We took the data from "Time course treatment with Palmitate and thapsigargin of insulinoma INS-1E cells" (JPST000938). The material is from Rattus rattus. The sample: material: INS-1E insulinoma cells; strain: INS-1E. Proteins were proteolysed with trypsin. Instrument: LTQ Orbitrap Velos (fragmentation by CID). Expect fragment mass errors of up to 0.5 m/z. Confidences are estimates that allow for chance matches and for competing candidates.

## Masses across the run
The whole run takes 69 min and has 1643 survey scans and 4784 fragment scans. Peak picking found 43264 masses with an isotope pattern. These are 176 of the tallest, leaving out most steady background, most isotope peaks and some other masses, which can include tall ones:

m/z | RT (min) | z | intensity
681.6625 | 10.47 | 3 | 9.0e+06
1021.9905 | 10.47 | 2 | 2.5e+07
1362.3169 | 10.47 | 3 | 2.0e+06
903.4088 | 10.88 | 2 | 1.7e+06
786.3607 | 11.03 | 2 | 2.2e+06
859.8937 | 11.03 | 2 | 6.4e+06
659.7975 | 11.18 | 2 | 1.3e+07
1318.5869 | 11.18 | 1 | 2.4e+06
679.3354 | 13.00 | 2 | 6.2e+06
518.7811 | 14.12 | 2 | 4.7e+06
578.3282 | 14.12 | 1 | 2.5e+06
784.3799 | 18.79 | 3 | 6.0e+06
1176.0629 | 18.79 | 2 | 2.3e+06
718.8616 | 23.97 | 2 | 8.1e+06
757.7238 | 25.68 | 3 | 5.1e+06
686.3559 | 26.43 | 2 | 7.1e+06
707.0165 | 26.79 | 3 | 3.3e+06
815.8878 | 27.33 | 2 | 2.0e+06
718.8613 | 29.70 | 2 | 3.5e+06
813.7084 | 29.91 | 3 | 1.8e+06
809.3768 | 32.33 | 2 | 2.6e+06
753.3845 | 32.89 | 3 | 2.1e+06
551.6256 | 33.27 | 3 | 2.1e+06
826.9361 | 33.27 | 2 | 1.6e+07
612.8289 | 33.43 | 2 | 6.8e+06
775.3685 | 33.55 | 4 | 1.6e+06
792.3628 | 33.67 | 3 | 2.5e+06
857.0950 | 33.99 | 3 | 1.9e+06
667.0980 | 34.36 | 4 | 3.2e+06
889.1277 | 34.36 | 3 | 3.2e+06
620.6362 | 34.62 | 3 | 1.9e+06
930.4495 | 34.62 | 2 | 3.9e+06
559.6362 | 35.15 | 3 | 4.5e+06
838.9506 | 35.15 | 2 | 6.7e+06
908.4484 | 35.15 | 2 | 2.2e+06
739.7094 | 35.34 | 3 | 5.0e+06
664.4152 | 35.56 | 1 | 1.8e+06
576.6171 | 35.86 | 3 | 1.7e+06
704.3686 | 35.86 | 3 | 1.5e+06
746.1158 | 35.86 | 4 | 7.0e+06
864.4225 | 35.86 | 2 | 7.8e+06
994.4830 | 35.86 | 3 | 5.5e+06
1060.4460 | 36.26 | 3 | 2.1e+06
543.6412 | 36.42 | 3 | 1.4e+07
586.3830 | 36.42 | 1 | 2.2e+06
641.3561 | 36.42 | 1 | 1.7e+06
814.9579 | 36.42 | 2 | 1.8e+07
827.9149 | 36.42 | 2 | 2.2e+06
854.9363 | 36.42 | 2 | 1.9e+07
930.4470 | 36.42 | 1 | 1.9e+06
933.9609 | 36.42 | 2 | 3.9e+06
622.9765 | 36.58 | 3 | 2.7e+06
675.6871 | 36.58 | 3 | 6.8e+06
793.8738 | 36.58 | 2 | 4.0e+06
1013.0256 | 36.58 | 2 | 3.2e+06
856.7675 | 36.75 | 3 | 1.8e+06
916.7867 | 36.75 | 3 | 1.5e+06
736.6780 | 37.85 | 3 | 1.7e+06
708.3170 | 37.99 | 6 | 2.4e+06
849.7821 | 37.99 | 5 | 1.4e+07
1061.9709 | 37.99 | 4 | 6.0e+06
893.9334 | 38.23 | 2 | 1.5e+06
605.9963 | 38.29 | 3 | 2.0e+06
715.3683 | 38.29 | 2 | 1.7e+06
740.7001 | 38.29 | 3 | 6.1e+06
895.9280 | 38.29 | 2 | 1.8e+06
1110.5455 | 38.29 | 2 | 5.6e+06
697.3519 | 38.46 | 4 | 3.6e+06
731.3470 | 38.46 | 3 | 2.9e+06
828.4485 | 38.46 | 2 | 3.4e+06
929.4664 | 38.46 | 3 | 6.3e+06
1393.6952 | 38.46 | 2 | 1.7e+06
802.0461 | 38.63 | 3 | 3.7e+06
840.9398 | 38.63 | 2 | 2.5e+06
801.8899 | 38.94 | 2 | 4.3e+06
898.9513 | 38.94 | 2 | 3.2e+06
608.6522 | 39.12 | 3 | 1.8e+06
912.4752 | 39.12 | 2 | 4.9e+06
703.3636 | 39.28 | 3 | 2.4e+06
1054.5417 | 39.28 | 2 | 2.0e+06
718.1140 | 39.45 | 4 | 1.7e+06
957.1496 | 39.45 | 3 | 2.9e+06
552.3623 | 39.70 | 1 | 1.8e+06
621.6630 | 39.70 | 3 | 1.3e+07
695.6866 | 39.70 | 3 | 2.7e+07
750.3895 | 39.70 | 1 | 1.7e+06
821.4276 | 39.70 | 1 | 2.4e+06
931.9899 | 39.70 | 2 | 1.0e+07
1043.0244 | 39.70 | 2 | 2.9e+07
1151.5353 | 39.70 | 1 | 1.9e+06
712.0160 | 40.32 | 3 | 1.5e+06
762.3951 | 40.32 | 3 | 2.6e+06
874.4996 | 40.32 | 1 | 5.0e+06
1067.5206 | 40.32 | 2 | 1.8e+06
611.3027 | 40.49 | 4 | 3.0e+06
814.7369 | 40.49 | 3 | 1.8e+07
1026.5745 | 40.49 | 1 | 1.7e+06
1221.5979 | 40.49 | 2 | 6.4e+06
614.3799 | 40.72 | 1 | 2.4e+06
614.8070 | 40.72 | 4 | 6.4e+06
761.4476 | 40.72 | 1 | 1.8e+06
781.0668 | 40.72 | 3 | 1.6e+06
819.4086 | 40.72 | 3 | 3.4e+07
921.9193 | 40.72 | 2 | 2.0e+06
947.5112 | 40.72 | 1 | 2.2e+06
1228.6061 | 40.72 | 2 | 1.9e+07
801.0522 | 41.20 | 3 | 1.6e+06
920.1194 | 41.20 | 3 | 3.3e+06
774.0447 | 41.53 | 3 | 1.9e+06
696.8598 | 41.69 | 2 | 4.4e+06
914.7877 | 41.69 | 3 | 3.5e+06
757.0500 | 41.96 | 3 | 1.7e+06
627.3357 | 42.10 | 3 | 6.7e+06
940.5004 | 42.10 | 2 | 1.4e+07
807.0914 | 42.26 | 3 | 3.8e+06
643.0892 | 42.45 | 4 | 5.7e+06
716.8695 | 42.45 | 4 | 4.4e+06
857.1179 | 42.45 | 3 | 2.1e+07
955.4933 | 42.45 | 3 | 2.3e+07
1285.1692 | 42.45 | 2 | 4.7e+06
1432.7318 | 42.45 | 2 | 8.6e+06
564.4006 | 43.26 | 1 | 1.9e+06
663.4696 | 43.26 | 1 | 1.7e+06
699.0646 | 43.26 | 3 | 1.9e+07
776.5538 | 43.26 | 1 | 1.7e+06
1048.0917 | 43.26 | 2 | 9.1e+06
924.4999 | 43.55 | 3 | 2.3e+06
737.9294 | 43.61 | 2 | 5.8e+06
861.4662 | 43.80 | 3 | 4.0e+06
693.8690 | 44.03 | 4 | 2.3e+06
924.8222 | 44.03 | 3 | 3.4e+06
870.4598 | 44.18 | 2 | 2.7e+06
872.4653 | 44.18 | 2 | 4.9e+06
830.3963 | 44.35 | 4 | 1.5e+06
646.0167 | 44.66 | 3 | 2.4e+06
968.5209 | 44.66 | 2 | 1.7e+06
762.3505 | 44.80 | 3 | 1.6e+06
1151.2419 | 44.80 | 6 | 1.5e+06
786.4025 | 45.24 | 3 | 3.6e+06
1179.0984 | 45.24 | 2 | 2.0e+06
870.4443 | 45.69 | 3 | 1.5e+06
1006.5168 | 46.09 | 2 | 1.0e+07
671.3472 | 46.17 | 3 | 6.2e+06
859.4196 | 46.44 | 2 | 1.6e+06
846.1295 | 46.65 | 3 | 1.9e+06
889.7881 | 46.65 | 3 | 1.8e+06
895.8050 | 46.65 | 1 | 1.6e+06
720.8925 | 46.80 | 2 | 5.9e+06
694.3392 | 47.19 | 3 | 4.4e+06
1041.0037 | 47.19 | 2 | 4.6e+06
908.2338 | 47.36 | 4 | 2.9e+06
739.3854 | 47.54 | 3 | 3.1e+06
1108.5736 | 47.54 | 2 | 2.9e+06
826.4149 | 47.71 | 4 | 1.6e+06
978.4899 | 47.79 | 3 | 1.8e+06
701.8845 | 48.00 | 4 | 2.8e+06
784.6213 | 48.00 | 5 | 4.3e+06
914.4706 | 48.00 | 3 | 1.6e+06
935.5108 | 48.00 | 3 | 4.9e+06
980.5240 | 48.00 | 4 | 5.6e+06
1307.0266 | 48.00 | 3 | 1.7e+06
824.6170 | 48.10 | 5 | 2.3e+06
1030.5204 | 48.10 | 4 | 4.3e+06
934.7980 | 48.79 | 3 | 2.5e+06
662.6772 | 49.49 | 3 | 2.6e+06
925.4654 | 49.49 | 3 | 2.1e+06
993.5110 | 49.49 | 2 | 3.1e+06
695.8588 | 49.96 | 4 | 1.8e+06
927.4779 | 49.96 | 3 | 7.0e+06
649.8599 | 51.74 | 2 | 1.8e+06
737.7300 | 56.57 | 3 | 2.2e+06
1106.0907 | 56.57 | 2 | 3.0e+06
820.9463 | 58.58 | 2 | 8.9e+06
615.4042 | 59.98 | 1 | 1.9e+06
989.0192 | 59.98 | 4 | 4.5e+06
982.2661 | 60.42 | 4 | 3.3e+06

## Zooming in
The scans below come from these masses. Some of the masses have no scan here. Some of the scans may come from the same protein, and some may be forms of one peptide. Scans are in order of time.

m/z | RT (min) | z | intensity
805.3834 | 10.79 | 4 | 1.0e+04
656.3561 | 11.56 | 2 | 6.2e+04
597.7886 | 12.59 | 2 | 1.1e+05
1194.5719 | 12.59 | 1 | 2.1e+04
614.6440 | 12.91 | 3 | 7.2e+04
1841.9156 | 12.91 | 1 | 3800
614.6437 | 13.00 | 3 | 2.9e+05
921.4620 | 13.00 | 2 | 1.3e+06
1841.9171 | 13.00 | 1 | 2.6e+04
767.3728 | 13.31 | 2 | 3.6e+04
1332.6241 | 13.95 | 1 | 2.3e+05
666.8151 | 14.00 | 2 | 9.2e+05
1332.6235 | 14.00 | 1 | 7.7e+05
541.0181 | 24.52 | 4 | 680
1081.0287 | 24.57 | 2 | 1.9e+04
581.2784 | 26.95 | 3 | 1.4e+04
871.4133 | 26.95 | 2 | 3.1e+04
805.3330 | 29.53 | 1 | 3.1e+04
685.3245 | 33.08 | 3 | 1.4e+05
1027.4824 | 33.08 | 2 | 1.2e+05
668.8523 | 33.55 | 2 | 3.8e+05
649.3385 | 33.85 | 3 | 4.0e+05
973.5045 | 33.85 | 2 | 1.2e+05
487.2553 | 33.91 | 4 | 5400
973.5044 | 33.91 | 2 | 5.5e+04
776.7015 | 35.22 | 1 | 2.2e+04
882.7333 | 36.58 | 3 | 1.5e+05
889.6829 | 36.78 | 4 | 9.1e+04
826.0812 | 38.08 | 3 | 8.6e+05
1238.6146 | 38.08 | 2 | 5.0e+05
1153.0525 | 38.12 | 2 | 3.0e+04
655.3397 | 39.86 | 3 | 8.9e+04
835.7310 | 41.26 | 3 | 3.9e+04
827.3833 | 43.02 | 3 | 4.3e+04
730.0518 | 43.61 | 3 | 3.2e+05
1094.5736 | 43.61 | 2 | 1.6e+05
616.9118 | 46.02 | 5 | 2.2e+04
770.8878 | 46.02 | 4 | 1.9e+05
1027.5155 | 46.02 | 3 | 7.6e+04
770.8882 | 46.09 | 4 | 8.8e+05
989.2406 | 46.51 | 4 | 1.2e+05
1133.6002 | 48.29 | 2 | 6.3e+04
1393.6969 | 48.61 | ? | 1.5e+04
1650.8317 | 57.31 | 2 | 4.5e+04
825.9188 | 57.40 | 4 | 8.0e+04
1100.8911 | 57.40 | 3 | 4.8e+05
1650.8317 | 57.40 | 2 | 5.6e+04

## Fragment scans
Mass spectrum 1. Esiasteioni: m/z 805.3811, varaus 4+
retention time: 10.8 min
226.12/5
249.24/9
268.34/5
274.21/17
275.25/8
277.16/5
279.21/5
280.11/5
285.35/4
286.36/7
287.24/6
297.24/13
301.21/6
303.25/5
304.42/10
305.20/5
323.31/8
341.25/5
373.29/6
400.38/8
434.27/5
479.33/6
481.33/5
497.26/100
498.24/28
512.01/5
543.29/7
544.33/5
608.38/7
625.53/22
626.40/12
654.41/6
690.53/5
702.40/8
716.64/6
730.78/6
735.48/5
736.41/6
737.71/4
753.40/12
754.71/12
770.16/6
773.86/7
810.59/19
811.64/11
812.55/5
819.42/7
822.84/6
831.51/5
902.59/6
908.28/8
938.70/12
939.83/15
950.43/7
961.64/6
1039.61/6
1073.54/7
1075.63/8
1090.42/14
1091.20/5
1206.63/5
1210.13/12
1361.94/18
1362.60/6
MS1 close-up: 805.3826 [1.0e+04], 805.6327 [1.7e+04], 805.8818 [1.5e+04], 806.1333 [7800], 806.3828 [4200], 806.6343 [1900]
Peak annotations: 249.24 is y4++; 285.35 is y2-H2O; 286.36 is y2-NH3; 303.25 is y2; 400.38 is y3; 434.27 is b1; 497.26 is y4; 498.24 is y4 iso1; 625.53 is y5; 626.40 is y5 iso1; 702.40 is b4; 753.40 is y6; 754.71 is b8++; 810.59 is y7; 811.64 is y7 iso1; 831.51 is b5; 938.70 is y8; 939.83 is b11++; 1039.61 is y9; 1075.63 is b7; 1090.42 is b14++; 1361.94 is b19++
Putative peptide: (itraq8)-ED(-h2o)GNEEDK(itraq8)ENQGDETQGQQPPQR (prob. 50%); or (itraq8)-EDGNE(-h2o)EDK(itraq8)ENQGDETQGQQPPQR (prob. 15%); or (itraq8)-E(-h2o)DGNEEDK(itraq8)ENQGDETQGQQPPQR (prob. 10%); or (itraq8)-EDGNEED(-h2o)K(itraq8)ENQGDETQGQQPPQR (prob. 5%)
The doubt is over which residue is modified.
Source protein: Y-box-binding protein 1 (Ybx1, P62961, Rattus norvegicus), if the peptide is right

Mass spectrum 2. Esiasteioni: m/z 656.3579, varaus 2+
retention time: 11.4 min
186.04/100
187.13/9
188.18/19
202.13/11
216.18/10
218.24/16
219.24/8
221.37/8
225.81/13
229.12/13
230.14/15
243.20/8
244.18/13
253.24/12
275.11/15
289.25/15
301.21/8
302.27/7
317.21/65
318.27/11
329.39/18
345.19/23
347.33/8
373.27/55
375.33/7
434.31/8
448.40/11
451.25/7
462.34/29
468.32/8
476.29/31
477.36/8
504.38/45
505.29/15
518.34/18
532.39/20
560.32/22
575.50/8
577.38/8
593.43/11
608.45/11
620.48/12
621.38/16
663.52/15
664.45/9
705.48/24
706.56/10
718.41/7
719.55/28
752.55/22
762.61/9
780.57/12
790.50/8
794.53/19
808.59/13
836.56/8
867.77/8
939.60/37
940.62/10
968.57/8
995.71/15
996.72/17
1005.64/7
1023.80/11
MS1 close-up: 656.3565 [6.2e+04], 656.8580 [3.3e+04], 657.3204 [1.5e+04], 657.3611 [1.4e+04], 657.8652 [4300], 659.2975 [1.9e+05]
Peak annotations: no assignments
Putative peptide: no confident match

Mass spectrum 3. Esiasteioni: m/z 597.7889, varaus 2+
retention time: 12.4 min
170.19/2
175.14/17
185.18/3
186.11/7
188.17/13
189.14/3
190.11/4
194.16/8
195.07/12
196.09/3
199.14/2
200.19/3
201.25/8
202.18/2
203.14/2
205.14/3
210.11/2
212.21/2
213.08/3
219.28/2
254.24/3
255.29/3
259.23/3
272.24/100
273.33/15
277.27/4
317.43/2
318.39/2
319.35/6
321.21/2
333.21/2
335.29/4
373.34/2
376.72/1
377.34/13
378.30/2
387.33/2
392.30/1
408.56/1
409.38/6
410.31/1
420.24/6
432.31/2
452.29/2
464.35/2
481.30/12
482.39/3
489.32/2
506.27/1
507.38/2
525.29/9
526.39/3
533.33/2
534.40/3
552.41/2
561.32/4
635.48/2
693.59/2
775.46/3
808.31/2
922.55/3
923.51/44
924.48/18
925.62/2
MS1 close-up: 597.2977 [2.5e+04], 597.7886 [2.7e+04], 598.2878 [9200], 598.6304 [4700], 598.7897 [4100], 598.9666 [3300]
Peak annotations: 175.14 is y1; 254.24 is y2-H2O; 272.24 is y2; 420.24 is b1; 533.33 is b2; 775.46 is y6; 808.31 is b4; 923.51 is b5; 924.48 is b5 iso1
Putative peptide: (itraq8)-DIC(cam)DDPR (prob. 98%)
Source protein: Calpain-5 (Capn5, Q8R4C0, Rattus norvegicus)

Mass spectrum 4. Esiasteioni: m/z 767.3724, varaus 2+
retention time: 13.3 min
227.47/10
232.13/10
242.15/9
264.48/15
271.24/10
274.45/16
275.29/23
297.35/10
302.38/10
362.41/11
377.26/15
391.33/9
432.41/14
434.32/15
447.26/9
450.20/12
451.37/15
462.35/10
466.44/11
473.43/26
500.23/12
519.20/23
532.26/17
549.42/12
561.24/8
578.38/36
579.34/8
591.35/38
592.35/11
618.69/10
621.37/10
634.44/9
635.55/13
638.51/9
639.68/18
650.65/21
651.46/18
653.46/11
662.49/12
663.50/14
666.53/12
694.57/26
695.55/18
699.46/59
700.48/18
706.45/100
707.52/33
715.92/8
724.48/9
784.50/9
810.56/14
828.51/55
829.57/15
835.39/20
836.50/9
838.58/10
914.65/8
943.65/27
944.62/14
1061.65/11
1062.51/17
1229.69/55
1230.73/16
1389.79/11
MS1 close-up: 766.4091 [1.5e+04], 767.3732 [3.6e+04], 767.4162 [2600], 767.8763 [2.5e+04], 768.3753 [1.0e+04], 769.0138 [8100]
Peak annotations: 232.13 is y2; 362.41 is b1; 391.33 is a2; 473.43 is y4; 591.35 is b4; 592.35 is b4 iso1; 699.46 is y6; 700.48 is y6 iso1; 706.45 is b5; 707.52 is b5 iso1; 828.51 is y7; 829.57 is y7 iso1; 835.39 is b6; 836.50 is b6 iso1; 943.65 is y8; 944.62 is y8 iso1; 1061.65 is b8
Putative peptide: (itraq8)-GGGDDEPELQGR (prob. 99%)
Source protein: Uncharacterized protein C9orf40 homolog (Q66H24, Rattus norvegicus)

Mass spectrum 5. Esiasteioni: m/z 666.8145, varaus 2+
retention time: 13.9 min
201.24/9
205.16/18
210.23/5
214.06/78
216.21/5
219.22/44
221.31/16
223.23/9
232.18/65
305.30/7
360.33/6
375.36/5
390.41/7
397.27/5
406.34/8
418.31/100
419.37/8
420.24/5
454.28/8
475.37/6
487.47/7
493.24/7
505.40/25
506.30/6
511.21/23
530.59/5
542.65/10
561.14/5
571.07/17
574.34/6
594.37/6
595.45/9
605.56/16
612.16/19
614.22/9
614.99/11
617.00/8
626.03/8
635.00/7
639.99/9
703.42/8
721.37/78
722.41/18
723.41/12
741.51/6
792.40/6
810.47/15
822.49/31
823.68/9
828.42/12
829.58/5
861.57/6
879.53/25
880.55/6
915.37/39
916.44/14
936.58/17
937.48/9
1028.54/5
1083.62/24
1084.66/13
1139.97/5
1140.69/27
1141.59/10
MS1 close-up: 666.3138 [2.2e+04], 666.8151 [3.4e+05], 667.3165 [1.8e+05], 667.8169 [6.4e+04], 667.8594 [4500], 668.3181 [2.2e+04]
Peak annotations: 232.18 is y3-H2O; 390.41 is a1; 397.27 is y4; 418.31 is b1; 419.37 is b1 iso1; 454.28 is y5; 487.47 is b2-H2O; 493.24 is y6-H2O; 505.40 is b2; 506.30 is b2 iso1; 511.21 is y6; 574.34 is b3-H2O; 594.37 is y7-H2O; 612.16 is y7; 703.42 is b4-H2O; 721.37 is b4; 722.41 is b4 iso1; 822.49 is b5; 823.68 is b5 iso1; 828.42 is y9; 829.58 is y9 iso1; 861.57 is b6-H2O; 879.53 is b6; 880.55 is b6 iso1; 915.37 is y10; 916.44 is y10 iso1; 936.58 is b7; 937.48 is b7 iso1; 1083.62 is b8; 1084.66 is b8 iso1; 1140.69 is b9; 1141.59 is b9 iso1
Putative peptide: (itraq8)-LSSETGGM(ox)GSS (prob. 99%)
Source protein: Poly(rC) binding protein 2 (Pcbp2, A0A0G2QC00, Rattus norvegicus)

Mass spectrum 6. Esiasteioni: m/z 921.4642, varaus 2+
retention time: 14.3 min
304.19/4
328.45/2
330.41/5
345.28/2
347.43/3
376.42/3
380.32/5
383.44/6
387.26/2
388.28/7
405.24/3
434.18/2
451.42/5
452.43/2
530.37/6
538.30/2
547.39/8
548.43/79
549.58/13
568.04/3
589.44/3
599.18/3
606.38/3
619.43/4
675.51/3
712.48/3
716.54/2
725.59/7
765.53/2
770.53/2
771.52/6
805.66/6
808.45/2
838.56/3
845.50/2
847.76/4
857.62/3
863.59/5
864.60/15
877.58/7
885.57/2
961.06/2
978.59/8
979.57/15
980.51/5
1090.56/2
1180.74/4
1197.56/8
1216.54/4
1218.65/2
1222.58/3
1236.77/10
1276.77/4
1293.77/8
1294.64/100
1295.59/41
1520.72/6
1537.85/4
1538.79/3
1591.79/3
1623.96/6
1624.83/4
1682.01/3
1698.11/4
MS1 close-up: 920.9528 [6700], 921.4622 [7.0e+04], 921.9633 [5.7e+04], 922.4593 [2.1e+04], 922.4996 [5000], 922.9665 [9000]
Peak annotations: 451.42 is y1; 530.37 is y2-H2O; 548.43 is y2; 549.58 is y2 iso1; 589.44 is b3-NH3; 606.38 is b3; 716.54 is y4-H2O; 845.50 is y5-H2O; 863.59 is y5; 864.60 is b5; 978.59 is y6; 979.57 is b6; 980.51 is b6 iso1; 1218.65 is y8-H2O; 1236.77 is y8; 1276.77 is b9-H2O; 1294.64 is b9; 1295.59 is b9 iso1
Putative peptide: (itraq8)-TAEEEDEADPK(itraq8) (prob. 99%)
Source protein: Parathymosin (Ptms, P04550, Rattus norvegicus)

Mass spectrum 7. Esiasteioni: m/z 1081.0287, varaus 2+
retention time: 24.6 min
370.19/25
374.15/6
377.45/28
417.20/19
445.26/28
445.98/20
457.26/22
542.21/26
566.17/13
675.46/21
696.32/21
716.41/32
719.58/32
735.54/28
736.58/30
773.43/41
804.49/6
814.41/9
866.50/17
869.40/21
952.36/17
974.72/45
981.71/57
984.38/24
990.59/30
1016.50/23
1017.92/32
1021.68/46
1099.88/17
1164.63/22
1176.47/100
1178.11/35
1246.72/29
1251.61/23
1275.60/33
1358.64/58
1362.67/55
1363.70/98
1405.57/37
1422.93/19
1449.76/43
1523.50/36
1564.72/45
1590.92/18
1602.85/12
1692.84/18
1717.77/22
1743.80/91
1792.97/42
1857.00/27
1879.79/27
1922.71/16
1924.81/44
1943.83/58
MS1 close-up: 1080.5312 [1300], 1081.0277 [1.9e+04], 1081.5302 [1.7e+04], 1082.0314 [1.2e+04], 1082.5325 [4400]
Peak annotations: 542.21 is b3-H2O; 675.46 is b4; 804.49 is b5; 1176.47 is b8; 1362.67 is b10; 1449.76 is b11; 1692.84 is b13-H2O; 1743.80 is y13
Putative peptide: (itraq8)-LAADEEENADSNM(ox)K(itraq8) (prob. 99%)
Source protein: Transferrin receptor protein 1 (Tfrc, Q99376, Rattus norvegicus)

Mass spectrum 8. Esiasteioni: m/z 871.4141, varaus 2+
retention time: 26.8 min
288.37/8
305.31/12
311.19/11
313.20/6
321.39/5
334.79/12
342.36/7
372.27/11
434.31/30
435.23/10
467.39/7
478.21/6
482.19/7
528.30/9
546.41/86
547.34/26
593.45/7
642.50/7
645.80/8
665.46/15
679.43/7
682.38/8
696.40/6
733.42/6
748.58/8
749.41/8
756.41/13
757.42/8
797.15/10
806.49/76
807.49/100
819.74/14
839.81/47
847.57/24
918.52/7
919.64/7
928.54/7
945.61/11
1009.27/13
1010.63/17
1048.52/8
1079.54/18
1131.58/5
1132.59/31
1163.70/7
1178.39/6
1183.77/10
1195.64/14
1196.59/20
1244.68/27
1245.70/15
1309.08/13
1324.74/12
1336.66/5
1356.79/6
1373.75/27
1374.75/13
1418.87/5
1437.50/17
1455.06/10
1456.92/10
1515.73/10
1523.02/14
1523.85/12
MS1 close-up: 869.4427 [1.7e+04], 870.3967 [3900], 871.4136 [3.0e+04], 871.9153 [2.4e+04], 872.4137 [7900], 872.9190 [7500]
Peak annotations: 288.37 is y2; 434.31 is b1; 435.23 is b1 iso1; 528.30 is y4-H2O; 546.41 is y4; 733.42 is b4; 748.58 is y6; 847.57 is b5; 1009.27 is y8; 1195.64 is y10; 1196.59 is b8; 1437.50 is b10-NH3
Putative peptide: (itraq8)-ELGENM(ox)SDEELR (prob. 99%)
Source protein: Centrin 3 (Cetn3, M0RCW6, Rattus norvegicus)

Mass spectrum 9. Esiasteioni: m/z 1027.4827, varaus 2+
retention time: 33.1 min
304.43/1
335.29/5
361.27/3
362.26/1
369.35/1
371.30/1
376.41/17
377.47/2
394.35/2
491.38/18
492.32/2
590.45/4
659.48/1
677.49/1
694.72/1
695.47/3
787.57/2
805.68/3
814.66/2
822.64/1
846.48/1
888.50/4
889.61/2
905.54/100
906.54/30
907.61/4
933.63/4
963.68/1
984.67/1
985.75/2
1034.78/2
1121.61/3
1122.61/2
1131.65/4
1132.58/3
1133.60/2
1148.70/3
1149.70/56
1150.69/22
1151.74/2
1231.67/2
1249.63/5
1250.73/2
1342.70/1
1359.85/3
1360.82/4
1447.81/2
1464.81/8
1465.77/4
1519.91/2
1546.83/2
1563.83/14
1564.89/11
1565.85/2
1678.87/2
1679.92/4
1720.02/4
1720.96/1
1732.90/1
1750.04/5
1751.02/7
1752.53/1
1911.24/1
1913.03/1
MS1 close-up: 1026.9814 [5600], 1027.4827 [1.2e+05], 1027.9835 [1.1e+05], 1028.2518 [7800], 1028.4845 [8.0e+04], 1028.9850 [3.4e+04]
Peak annotations: 335.29 is y2; 376.41 is b1; 377.47 is b1 iso1; 491.38 is b2; 492.32 is b2 iso1; 590.45 is b3; 659.48 is b4-H2O; 695.47 is y5; 787.57 is b5-H2O; 805.68 is b5; 888.50 is y7-NH3; 889.61 is y7-NH3 iso1; 905.54 is y7; 906.54 is y7 iso1; 933.63 is b6; 1121.61 is y9; 1122.61 is y9 iso1; 1131.65 is b8-H2O; 1149.70 is b8; 1150.69 is b8 iso1; 1231.67 is y10-H2O; 1249.63 is y10; 1250.73 is y10 iso1; 1359.85 is b10; 1360.82 is y11-NH3; 1464.81 is y12; 1465.77 is y12 iso1; 1519.91 is b11; 1546.83 is y13-NH3; 1563.83 is y13; 1564.89 is y13 iso1; 1678.87 is y14; 1720.02 is b13; 1720.96 is b13 iso1
Putative peptide: (itraq8)-ADVSQQTDPLC(cam)AEC(cam)R (prob. 99%)
Source protein: RNA pseudouridine synthase domain containing 2 (Rpusd2, D4ACD4, Rattus norvegicus)

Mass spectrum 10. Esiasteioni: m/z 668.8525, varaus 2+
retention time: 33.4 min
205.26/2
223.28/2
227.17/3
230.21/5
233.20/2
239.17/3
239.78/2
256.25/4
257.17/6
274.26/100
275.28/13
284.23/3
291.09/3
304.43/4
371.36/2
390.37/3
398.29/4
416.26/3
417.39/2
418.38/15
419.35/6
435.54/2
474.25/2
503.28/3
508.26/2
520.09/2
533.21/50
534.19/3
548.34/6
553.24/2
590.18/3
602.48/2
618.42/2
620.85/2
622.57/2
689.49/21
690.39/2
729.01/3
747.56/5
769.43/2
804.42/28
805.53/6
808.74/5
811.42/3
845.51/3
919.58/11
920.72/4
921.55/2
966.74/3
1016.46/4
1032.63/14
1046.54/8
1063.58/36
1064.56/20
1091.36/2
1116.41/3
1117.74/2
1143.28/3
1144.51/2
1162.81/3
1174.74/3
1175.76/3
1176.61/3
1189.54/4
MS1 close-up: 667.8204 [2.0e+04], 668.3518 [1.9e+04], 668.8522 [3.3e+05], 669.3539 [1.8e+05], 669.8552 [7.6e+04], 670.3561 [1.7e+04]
Peak annotations: 256.25 is y2-H2O; 257.17 is y2-NH3; 274.26 is y2; 390.37 is a1; 418.38 is b1; 419.35 is b1 iso1; 503.28 is y4; 533.21 is b2; 534.19 is b2 iso1; 689.49 is y6; 690.39 is y6 iso1; 747.56 is b4; 804.42 is y7; 805.53 is y7 iso1; 919.58 is y8; 920.72 is y8 iso1; 1046.54 is b7-NH3; 1063.58 is b7; 1064.56 is b7 iso1; 1162.81 is b8
Putative peptide: (itraq8)-LDDVSNDVR (prob. 99%)
Source protein: Dynein, axonemal, assembly factor 5 (Dnaaf5, A0ABK0LDA6, Rattus norvegicus)

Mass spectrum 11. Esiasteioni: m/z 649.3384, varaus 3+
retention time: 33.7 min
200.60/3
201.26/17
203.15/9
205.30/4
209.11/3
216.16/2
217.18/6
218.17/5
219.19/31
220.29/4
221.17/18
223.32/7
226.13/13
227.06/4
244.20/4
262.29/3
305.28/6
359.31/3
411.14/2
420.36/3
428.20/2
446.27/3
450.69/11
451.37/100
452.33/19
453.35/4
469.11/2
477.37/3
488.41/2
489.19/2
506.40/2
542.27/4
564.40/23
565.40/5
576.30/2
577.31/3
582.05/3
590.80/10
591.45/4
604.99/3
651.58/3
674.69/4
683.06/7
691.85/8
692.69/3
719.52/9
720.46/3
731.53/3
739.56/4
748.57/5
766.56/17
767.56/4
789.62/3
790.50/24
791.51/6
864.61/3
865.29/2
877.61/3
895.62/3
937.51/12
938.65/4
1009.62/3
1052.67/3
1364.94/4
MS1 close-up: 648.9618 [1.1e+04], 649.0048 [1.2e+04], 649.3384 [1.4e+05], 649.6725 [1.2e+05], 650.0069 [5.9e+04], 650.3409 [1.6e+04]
Peak annotations: 226.13 is y1++; 420.36 is b1; 451.37 is y1; 452.33 is y1 iso1; 477.37 is b2; 564.40 is y2; 565.40 is y2 iso1; 590.80 is b8++; 591.45 is b3; 651.58 is y3; 691.85 is b10++; 719.52 is b4; 720.46 is b4 iso1; 766.56 is y4; 767.56 is y4 iso1; 790.50 is b5; 791.51 is b5 iso1; 877.61 is y5-H2O; 895.62 is y5; 937.51 is b6; 938.65 is b6 iso1; 1009.62 is y6
Putative peptide: (itraq8)-N(deam)GNQAFNEDSLK(itraq8) (prob. 98%)
Source protein: Late endosomal/lysosomal adaptor, MAPK and MTOR activator 2 (Lamtor2, A0A1B0GWT7, Rattus norvegicus)

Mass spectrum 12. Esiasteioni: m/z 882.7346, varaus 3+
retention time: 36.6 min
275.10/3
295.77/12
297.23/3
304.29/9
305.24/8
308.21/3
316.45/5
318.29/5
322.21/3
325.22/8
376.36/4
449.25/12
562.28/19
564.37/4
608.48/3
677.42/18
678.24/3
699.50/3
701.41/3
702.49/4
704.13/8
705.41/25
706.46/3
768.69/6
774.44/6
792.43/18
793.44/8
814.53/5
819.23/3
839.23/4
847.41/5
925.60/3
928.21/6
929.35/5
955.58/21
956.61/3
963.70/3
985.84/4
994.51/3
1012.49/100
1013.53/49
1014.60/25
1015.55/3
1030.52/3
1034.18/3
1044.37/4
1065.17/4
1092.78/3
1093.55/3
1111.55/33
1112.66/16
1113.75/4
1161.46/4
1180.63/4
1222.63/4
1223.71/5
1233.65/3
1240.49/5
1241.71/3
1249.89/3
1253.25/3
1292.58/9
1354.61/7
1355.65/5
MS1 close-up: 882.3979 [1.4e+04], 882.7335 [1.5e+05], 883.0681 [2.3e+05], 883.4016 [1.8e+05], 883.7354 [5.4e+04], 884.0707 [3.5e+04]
Peak annotations: 295.77 is b2++; 449.25 is y4; 562.28 is y5; 677.42 is y6 or a3; 704.13 is b9++; 705.41 is b3; 706.46 is b3 iso1; 774.44 is y7-H2O; 792.43 is y7; 793.44 is y7 iso1; 928.21 is b13++; 955.58 is y8; 956.61 is y8 iso1; 994.51 is y9-H2O; 1012.49 is y9; 1013.53 is y9 iso1; 1111.55 is y10; 1112.66 is y10 iso1; 1240.49 is y11; 1292.58 is b8; 1354.61 is y12; 1355.65 is y12 iso1
Putative peptide: (itraq8)-REDEEESLNEVGYDDIGGC(cam)R (prob. 99%)
Source protein: Transitional endoplasmic reticulum ATPase (Vcp, P46462, Rattus norvegicus)

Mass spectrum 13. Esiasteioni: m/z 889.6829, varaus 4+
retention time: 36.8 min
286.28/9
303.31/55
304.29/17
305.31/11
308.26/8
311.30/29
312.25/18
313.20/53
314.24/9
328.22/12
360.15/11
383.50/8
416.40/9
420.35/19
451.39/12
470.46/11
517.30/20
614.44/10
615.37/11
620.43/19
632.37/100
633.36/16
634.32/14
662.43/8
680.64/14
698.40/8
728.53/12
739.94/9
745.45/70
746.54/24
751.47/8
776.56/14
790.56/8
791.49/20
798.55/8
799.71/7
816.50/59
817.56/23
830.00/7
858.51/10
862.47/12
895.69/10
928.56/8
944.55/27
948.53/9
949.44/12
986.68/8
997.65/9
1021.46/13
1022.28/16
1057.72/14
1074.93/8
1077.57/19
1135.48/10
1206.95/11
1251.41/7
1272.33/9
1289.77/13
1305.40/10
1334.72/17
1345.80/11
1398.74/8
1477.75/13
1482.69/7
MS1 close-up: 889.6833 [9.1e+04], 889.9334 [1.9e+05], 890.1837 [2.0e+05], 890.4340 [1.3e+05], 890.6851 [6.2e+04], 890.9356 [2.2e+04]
Peak annotations: 303.31 is y2; 416.40 is y3; 420.35 is b1; 517.30 is y4; 615.37 is y5-NH3; 620.43 is b3; 632.37 is y5; 633.36 is y5 iso1; 745.45 is y6; 746.54 is y6 iso1; 798.55 is y7-H2O; 816.50 is y7; 817.56 is y7 iso1; 830.00 is b13++; 944.55 is y8; 948.53 is b7; 949.44 is y17++; 986.68 is b16++; 1022.28 is b17++; 1077.57 is b8; 1334.72 is b10; 1398.74 is y12-H2O
Putative peptide: (itraq8)-DAEAGEAEEQPRAPSEAPQSEQQALDTLQR (prob. 99%)
Source protein: Nuclear factor NF-kappa-B p100 subunit (Nfkb2, A0A8I6G6F3, Rattus norvegicus)

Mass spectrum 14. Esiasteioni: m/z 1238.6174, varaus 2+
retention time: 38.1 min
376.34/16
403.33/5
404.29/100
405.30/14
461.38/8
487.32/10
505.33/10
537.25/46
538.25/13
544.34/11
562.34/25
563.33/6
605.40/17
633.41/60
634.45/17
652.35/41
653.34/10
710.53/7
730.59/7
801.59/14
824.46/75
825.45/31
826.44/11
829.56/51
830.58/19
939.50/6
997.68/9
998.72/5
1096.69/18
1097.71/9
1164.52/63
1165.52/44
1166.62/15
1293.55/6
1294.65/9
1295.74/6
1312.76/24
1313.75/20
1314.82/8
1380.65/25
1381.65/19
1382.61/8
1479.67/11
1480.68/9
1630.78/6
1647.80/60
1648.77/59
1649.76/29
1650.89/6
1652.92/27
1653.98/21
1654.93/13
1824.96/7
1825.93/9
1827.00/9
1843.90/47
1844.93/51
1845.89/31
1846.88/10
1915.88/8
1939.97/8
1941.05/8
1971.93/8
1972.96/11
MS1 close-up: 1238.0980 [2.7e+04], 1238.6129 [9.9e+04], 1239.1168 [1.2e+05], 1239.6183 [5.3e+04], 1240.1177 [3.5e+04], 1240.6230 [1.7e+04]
Peak annotations: 376.34 is a1; 404.29 is b1; 405.30 is b1 iso1; 487.32 is b2-H2O; 505.33 is b2; 537.25 is y4; 538.25 is y4 iso1; 544.34 is b3-H2O; 562.34 is b3; 563.33 is b3 iso1; 605.40 is a4; 633.41 is b4; 634.45 is b4 iso1; 652.35 is y5; 653.34 is y5 iso1; 730.59 is b5; 801.59 is a6; 824.46 is y7; 825.45 is y7 iso1; 829.56 is b6; 830.58 is b6 iso1; 939.50 is y8; 997.68 is b8; 998.72 is b8 iso1; 1096.69 is b9; 1097.71 is b9 iso1; 1164.52 is y10; 1165.52 is y10 iso1; 1293.55 is y11; 1312.76 is b11; 1313.75 is b11 iso1; 1380.65 is y12; 1381.65 is y12 iso1; 1479.67 is y13; 1480.68 is y13 iso1; 1630.78 is y15-NH3; 1647.80 is y15; 1648.77 is y15 iso1; 1652.92 is b14; 1653.98 is b14 iso1; 1824.96 is b16; 1825.93 is y17-H2O; 1827.00 is y17-H2O iso1; 1843.90 is y17; 1844.93 is y17 iso1; 1939.97 is b17; 1941.05 is b17 iso1; 1971.93 is y19; 1972.96 is y19 iso1
Putative peptide: (itraq8)-VTGAPVPAVSEPQDGDDFQSR (prob. 99%)
Source protein: Mitochondrial ribosomal protein S2 (Mrps2, A0ABK0L579, Rattus norvegicus)

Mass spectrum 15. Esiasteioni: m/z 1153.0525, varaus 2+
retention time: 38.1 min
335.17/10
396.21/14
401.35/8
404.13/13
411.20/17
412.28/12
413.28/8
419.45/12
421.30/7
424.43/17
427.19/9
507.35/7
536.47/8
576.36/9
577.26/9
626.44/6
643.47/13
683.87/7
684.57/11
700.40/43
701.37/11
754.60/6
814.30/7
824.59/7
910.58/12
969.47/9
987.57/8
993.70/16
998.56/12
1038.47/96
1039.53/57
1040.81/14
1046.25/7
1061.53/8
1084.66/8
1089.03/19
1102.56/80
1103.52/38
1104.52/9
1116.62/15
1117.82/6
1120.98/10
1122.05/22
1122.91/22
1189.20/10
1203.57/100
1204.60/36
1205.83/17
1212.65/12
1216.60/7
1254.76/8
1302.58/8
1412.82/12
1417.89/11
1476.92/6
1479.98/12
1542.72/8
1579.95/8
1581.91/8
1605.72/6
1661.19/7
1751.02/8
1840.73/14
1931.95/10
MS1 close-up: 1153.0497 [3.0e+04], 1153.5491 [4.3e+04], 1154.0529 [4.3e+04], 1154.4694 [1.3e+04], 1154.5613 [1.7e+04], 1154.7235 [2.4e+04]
Peak annotations: 401.35 is y3; 536.47 is y10-H2O++; 626.44 is y6-NH3; 643.47 is y6; 700.40 is y7; 701.37 is y7 iso1; 969.47 is b8-H2O; 987.57 is b8; 1084.66 is b9-H2O; 1102.56 is b9; 1103.52 is b9 iso1; 1203.57 is y12; 1204.60 is y12 iso1; 1216.60 is b11; 1417.89 is y14; 1476.92 is b13; 1605.72 is b14
Putative peptide: (ac)-M(ox)EGQRVEVDGGIM(ox)EGGGQILR (prob. 90%)
Source protein: RNA 3'-terminal phosphate cyclase (Rtca, A0A8I6AF49, Rattus norvegicus)

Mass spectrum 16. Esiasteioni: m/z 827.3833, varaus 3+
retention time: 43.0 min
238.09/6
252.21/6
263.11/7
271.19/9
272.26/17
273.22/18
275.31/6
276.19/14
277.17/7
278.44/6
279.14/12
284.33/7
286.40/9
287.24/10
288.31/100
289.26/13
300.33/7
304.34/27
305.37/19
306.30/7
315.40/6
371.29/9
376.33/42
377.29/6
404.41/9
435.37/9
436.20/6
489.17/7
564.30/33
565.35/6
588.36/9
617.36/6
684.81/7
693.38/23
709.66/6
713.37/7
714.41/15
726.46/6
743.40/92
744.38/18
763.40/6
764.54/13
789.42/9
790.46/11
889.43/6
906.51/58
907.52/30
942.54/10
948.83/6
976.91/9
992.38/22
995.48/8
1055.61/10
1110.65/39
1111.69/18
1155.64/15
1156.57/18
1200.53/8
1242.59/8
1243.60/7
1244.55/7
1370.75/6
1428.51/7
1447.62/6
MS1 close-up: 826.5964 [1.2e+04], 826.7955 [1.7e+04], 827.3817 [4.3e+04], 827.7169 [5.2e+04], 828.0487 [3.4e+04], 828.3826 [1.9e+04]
Peak annotations: 271.19 is y2-NH3; 288.31 is y2; 376.33 is b1; 377.29 is b1 iso1; 404.41 is y6++; 435.37 is y3; 564.30 is y4; 565.35 is y4 iso1; 588.36 is b3; 693.38 is y5; 714.41 is b10++; 789.42 is y6-H2O; 790.46 is y6-NH3; 889.43 is y7-NH3; 906.51 is y7; 907.52 is y7 iso1; 992.38 is b6; 995.48 is y16-H2O++; 1110.65 is y9; 1111.69 is y9 iso1; 1155.64 is b7; 1242.59 is b8; 1243.60 is b8 iso1; 1370.75 is b9
Putative peptide: (itraq8)-APDAW(diox)DYSQGFVNEEM(ox)IR (prob. 85%)
Source protein: NADH-cytochrome b5 reductase 3 (Cyb5r3, P20070, Rattus norvegicus)

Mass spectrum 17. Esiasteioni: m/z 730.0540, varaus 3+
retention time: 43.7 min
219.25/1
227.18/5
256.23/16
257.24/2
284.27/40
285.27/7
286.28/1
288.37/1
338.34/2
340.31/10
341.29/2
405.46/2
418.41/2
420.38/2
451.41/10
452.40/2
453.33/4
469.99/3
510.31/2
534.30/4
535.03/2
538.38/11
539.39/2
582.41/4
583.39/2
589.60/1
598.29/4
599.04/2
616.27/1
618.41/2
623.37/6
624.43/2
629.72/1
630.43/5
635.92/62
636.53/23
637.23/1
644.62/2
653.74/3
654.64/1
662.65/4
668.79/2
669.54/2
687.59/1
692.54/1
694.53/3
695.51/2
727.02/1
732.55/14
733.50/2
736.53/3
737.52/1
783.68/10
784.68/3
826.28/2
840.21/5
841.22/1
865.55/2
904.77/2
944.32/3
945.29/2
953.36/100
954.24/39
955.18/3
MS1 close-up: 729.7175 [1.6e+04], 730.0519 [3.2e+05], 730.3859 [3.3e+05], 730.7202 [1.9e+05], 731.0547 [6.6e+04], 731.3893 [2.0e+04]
Peak annotations: 256.23 is a3; 284.27 is b3; 405.46 is y4++; 451.41 is y1; 452.40 is y1 iso1; 469.99 is y5++; 538.38 is y2; 539.39 is y2 iso1; 623.37 is b6; 624.43 is b6 iso1; 635.92 is y13+++; 662.65 is y8++; 694.53 is y3; 695.51 is y3 iso1; 736.53 is b7; 737.52 is b7 iso1; 783.68 is y10++; 840.21 is y11++; 865.55 is b8; 953.36 is y13++
Putative peptide: (ac)-AAVPELLEQQEEDRSK(itraq8) (prob. 99%)
Source protein: Sorting nexin-5 (Snx5, B1H267, Rattus norvegicus)

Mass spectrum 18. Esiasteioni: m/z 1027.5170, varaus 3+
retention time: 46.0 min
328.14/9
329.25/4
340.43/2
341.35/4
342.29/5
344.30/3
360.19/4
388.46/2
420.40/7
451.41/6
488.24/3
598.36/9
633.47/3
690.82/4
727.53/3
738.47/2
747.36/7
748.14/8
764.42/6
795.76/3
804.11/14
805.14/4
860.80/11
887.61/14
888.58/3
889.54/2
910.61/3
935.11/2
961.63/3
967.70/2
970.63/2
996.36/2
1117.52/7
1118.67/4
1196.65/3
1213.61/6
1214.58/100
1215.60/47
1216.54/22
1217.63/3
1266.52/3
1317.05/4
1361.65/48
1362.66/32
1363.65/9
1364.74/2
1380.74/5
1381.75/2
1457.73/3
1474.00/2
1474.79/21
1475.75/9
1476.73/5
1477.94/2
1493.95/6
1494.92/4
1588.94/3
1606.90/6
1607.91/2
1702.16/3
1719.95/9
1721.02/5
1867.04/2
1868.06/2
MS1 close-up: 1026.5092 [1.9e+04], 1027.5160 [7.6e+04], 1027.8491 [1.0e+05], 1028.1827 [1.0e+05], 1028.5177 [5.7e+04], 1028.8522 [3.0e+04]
Peak annotations: 420.40 is b1; 451.41 is y1; 598.36 is y2; 633.47 is b9++; 690.82 is b10++; 727.53 is y3; 764.42 is b4; 804.11 is b12++; 860.80 is b13++; 887.61 is y4; 888.58 is y4 iso1; 1117.52 is y6; 1118.67 is y6 iso1; 1196.65 is y7-H2O; 1214.58 is y7; 1215.60 is y7 iso1; 1361.65 is y8; 1362.66 is y8 iso1; 1380.74 is b10; 1381.75 is b10 iso1; 1457.73 is y9-NH3; 1474.79 is y9; 1588.94 is b12-H2O; 1606.90 is b12; 1607.91 is b12 iso1; 1719.95 is b13; 1721.02 is b13 iso1; 1867.04 is b14; 1868.06 is b14 iso1
Putative peptide: (itraq8)-DRTSGTVEDDLIIFPDDC(cam)EFK(itraq8) (prob. 99%)
Source protein: Proteasomal ubiquitin receptor ADRM1 (Adrm1, Q9JMB5, Rattus norvegicus)

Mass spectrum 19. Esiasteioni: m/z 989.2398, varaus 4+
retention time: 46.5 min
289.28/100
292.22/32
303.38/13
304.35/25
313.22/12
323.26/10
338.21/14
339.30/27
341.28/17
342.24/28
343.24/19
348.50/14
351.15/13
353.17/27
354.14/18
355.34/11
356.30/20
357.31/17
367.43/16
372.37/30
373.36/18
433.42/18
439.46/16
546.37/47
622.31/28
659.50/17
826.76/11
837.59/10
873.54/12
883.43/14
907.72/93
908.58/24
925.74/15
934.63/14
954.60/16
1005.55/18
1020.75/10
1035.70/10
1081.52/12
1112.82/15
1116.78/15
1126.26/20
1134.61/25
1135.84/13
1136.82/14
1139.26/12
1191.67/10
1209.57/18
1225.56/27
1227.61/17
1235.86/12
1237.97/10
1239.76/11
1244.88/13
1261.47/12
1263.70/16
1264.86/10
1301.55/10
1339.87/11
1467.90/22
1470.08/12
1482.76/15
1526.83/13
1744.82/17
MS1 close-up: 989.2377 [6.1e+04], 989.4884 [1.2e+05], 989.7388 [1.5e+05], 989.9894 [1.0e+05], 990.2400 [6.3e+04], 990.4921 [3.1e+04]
Peak annotations: 289.28 is y2; 339.30 is y5++; 433.42 is b1; 546.37 is b2; 659.50 is y5-H2O; 837.59 is b4; 907.72 is y7; 908.58 is y7 iso1; 1020.75 is y8; 1112.82 is b17++ or b6; 1116.78 is y9-H2O; 1134.61 is y9; 1225.56 is b7; 1467.90 is b9 or b23++
Putative peptide: (itraq8)-QIYQQM(ox)LLEGGVNQEDGPDQQQNLTEQFLNR (prob. 90%)
Source protein: WD repeat domain 47 (Wdr47, G3V9M3, Rattus norvegicus)

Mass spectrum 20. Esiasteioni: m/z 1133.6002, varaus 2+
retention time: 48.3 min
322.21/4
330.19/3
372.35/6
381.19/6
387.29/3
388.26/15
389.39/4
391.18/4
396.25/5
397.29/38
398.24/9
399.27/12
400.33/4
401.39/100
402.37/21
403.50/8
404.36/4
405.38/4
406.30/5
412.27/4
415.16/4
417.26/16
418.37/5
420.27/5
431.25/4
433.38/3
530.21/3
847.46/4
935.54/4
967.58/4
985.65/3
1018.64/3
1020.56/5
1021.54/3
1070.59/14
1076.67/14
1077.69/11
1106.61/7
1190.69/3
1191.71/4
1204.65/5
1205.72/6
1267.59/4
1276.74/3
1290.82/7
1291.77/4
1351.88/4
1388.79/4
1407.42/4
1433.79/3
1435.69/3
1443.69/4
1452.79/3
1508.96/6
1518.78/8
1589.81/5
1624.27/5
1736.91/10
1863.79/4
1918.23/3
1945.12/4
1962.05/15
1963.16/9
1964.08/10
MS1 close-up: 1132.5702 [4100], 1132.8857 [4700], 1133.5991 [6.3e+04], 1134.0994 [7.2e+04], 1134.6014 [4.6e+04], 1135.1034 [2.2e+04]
Peak annotations: 387.29 is a4; 397.29 is b4-H2O; 398.24 is b4-H2O iso1; 401.39 is y3; 402.37 is y3 iso1; 415.16 is b4; 1076.67 is y9; 1077.69 is y9 iso1; 1190.69 is b8; 1589.81 is b12-H2O; 1736.91 is b13; 1962.05 is b15-NH3; 1963.16 is b15-NH3 iso1
Putative peptide: (ac)-ASTLDLDK(itraq8)GC(cam)TVEELLR (prob. 99%)
Source protein: RAS guanyl-releasing protein 2 (Rasgrp2, P0C643, Rattus norvegicus)

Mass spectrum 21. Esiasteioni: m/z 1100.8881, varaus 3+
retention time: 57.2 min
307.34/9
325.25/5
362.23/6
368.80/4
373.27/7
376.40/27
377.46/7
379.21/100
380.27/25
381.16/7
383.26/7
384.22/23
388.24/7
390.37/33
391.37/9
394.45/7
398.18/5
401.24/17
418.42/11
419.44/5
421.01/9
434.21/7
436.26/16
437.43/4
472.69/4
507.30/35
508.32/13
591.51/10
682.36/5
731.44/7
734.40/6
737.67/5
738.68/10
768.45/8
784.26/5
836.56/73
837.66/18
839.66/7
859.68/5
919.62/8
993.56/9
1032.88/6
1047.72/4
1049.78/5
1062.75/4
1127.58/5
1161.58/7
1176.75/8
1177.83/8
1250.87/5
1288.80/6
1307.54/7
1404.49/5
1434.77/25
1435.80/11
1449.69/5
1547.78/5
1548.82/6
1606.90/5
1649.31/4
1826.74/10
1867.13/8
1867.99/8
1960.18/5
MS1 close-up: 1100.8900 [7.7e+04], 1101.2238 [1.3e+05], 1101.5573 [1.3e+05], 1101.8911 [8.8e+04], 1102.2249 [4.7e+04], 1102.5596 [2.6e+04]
Peak annotations: 362.23 is y3-NH3; 379.21 is y3; 380.27 is y3 iso1; 390.37 is a1; 418.42 is b1; 436.26 is y4; 437.43 is y4 iso1; 507.30 is y5; 508.32 is y5 iso1; 836.56 is b5; 837.66 is b5 iso1; 1047.72 is b7; 1127.58 is y20++; 1176.75 is y11; 1177.83 is b18++; 1434.77 is y13; 1435.80 is y13 iso1; 1547.78 is y14; 1606.90 is b12; 1867.13 is b14; 1867.99 is b14 iso1
Putative peptide: (itraq8)-ITAFVPNDGC(cam)LNFIEENDEVLVAGFGR (prob. 90%)
Source protein: Small ribosomal subunit protein uS12 (Rps23, P62268, Rattus norvegicus)

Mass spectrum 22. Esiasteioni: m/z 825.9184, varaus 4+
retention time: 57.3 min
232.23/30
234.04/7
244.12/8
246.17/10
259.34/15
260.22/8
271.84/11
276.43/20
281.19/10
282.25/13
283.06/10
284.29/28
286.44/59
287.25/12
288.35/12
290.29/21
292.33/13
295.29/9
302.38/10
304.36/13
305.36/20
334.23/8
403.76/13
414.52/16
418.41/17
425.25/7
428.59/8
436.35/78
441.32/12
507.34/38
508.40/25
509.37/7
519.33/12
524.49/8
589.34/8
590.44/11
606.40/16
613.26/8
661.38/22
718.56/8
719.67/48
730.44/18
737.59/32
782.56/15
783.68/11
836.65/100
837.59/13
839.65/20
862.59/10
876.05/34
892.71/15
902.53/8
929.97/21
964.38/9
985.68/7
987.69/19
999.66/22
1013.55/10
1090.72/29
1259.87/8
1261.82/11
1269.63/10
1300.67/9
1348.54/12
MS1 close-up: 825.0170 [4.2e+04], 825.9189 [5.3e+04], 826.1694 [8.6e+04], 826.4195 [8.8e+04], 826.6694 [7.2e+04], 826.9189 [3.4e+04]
The same neutral mass as scan 21, in a different charge state and at about the same time. The peaks in common include that scan's b1, b5, y4 and y5.
Peak annotations: 232.23 is y2; 418.41 is b1; 436.35 is y4; 507.34 is y5; 519.33 is b2; 590.44 is b3; 606.40 is y6; 719.67 is y7; 737.59 is b4; 836.65 is b5; 837.59 is b5 iso1; 1348.54 is b21++
Putative peptide: (itraq8)-ITAFVPNDGC(cam)LNFIEENDEVLVAGFGR (prob. 90%)
Source protein: Small ribosomal subunit protein uS12 (Rps23, P62268, Rattus norvegicus)

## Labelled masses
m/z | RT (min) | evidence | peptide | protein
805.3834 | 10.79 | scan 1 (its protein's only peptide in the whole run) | (itraq8)-ED(-h2o)GNEEDK(itraq8)ENQGDETQGQQPPQR (uncertain) | Ybx1, if the peptide is right (rests on one peptide)
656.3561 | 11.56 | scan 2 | unknown | -
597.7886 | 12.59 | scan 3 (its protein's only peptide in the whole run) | (itraq8)-DIC(cam)DDPR | Capn5 (rests on one peptide)
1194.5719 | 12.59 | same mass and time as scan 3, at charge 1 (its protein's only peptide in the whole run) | (itraq8)-DIC(cam)DDPR | Capn5 (rests on one peptide)
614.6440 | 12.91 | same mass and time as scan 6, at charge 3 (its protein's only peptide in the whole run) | (itraq8)-TAEEEDEADPK(itraq8) | Ptms (rests on one peptide)
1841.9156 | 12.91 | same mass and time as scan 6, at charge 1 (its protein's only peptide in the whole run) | (itraq8)-TAEEEDEADPK(itraq8) | Ptms (rests on one peptide)
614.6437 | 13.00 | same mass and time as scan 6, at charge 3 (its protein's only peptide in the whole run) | (itraq8)-TAEEEDEADPK(itraq8) | Ptms (rests on one peptide)
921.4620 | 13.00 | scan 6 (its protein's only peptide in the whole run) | (itraq8)-TAEEEDEADPK(itraq8) | Ptms (rests on one peptide)
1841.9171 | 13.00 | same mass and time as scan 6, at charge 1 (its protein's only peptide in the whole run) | (itraq8)-TAEEEDEADPK(itraq8) | Ptms (rests on one peptide)
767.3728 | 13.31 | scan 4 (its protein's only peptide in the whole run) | (itraq8)-GGGDDEPELQGR | Uncharacterized protein C9orf40 homolog (Q66H24) (rests on one peptide)
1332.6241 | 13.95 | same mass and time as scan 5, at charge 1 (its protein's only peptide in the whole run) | (itraq8)-LSSETGGM(ox)GSS | Pcbp2 (rests on one peptide)
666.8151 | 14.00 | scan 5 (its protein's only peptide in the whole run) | (itraq8)-LSSETGGM(ox)GSS | Pcbp2 (rests on one peptide)
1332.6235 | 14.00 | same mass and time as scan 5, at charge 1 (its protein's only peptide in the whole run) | (itraq8)-LSSETGGM(ox)GSS | Pcbp2 (rests on one peptide)
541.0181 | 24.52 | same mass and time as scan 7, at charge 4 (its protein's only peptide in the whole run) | (itraq8)-LAADEEENADSNM(ox)K(itraq8) | Tfrc (rests on one peptide)
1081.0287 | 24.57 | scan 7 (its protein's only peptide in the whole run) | (itraq8)-LAADEEENADSNM(ox)K(itraq8) | Tfrc (rests on one peptide)
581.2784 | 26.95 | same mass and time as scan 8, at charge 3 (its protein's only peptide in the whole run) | (itraq8)-ELGENM(ox)SDEELR | Cetn3 (rests on one peptide)
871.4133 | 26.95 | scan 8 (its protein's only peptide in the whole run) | (itraq8)-ELGENM(ox)SDEELR | Cetn3 (rests on one peptide)
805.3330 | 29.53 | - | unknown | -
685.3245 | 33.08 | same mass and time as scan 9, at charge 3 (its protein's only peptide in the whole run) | (itraq8)-ADVSQQTDPLC(cam)AEC(cam)R | Rpusd2 (rests on one peptide)
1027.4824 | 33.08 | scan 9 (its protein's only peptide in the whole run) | (itraq8)-ADVSQQTDPLC(cam)AEC(cam)R | Rpusd2 (rests on one peptide)
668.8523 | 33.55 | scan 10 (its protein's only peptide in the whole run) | (itraq8)-LDDVSNDVR | Dnaaf5 (rests on one peptide)
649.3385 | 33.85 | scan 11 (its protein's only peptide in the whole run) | (itraq8)-N(deam)GNQAFNEDSLK(itraq8) | Lamtor2 (rests on one peptide)
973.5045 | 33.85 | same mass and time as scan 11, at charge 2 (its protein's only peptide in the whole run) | (itraq8)-N(deam)GNQAFNEDSLK(itraq8) | Lamtor2 (rests on one peptide)
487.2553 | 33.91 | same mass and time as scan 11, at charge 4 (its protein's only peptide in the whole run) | (itraq8)-N(deam)GNQAFNEDSLK(itraq8) | Lamtor2 (rests on one peptide)
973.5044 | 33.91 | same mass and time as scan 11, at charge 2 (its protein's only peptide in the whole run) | (itraq8)-N(deam)GNQAFNEDSLK(itraq8) | Lamtor2 (rests on one peptide)
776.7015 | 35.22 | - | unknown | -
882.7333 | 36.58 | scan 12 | (itraq8)-REDEEESLNEVGYDDIGGC(cam)R | Vcp
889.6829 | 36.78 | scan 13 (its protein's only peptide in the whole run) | (itraq8)-DAEAGEAEEQPRAPSEAPQSEQQALDTLQR | Nfkb2 (rests on one peptide)
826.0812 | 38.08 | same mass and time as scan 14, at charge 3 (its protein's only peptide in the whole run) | (itraq8)-VTGAPVPAVSEPQDGDDFQSR | Mrps2 (rests on one peptide)
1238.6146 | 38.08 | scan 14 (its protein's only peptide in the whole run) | (itraq8)-VTGAPVPAVSEPQDGDDFQSR | Mrps2 (rests on one peptide)
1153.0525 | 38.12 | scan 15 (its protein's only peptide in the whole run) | (ac)-M(ox)EGQRVEVDGGIM(ox)EGGGQILR | Rtca (rests on one peptide)
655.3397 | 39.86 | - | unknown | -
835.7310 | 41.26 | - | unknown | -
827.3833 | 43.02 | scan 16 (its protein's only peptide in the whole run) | (itraq8)-APDAW(diox)DYSQGFVNEEM(ox)IR | Cyb5r3 (rests on one peptide)
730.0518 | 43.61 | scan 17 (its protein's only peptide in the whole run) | (ac)-AAVPELLEQQEEDRSK(itraq8) | Snx5 (rests on one peptide)
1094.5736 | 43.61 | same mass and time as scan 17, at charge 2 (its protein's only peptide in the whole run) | (ac)-AAVPELLEQQEEDRSK(itraq8) | Snx5 (rests on one peptide)
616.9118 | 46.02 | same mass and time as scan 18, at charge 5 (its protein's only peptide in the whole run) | (itraq8)-DRTSGTVEDDLIIFPDDC(cam)EFK(itraq8) | Adrm1 (rests on one peptide)
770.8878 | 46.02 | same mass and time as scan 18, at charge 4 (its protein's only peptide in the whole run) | (itraq8)-DRTSGTVEDDLIIFPDDC(cam)EFK(itraq8) | Adrm1 (rests on one peptide)
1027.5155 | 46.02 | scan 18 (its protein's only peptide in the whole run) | (itraq8)-DRTSGTVEDDLIIFPDDC(cam)EFK(itraq8) | Adrm1 (rests on one peptide)
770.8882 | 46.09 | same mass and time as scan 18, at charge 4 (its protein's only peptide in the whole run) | (itraq8)-DRTSGTVEDDLIIFPDDC(cam)EFK(itraq8) | Adrm1 (rests on one peptide)
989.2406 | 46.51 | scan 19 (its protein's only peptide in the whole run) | (itraq8)-QIYQQM(ox)LLEGGVNQEDGPDQQQNLTEQFLNR | Wdr47 (rests on one peptide)
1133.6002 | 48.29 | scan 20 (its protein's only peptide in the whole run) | (ac)-ASTLDLDK(itraq8)GC(cam)TVEELLR | Rasgrp2 (rests on one peptide)
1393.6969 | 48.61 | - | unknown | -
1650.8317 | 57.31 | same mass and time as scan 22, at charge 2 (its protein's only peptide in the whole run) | (itraq8)-ITAFVPNDGC(cam)LNFIEENDEVLVAGFGR | Rps23 (rests on one peptide)
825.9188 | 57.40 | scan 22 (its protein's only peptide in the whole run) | (itraq8)-ITAFVPNDGC(cam)LNFIEENDEVLVAGFGR | Rps23 (rests on one peptide)
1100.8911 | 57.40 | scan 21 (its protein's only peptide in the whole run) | (itraq8)-ITAFVPNDGC(cam)LNFIEENDEVLVAGFGR | Rps23 (rests on one peptide)
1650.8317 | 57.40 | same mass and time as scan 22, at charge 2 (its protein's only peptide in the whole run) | (itraq8)-ITAFVPNDGC(cam)LNFIEENDEVLVAGFGR | Rps23 (rests on one peptide)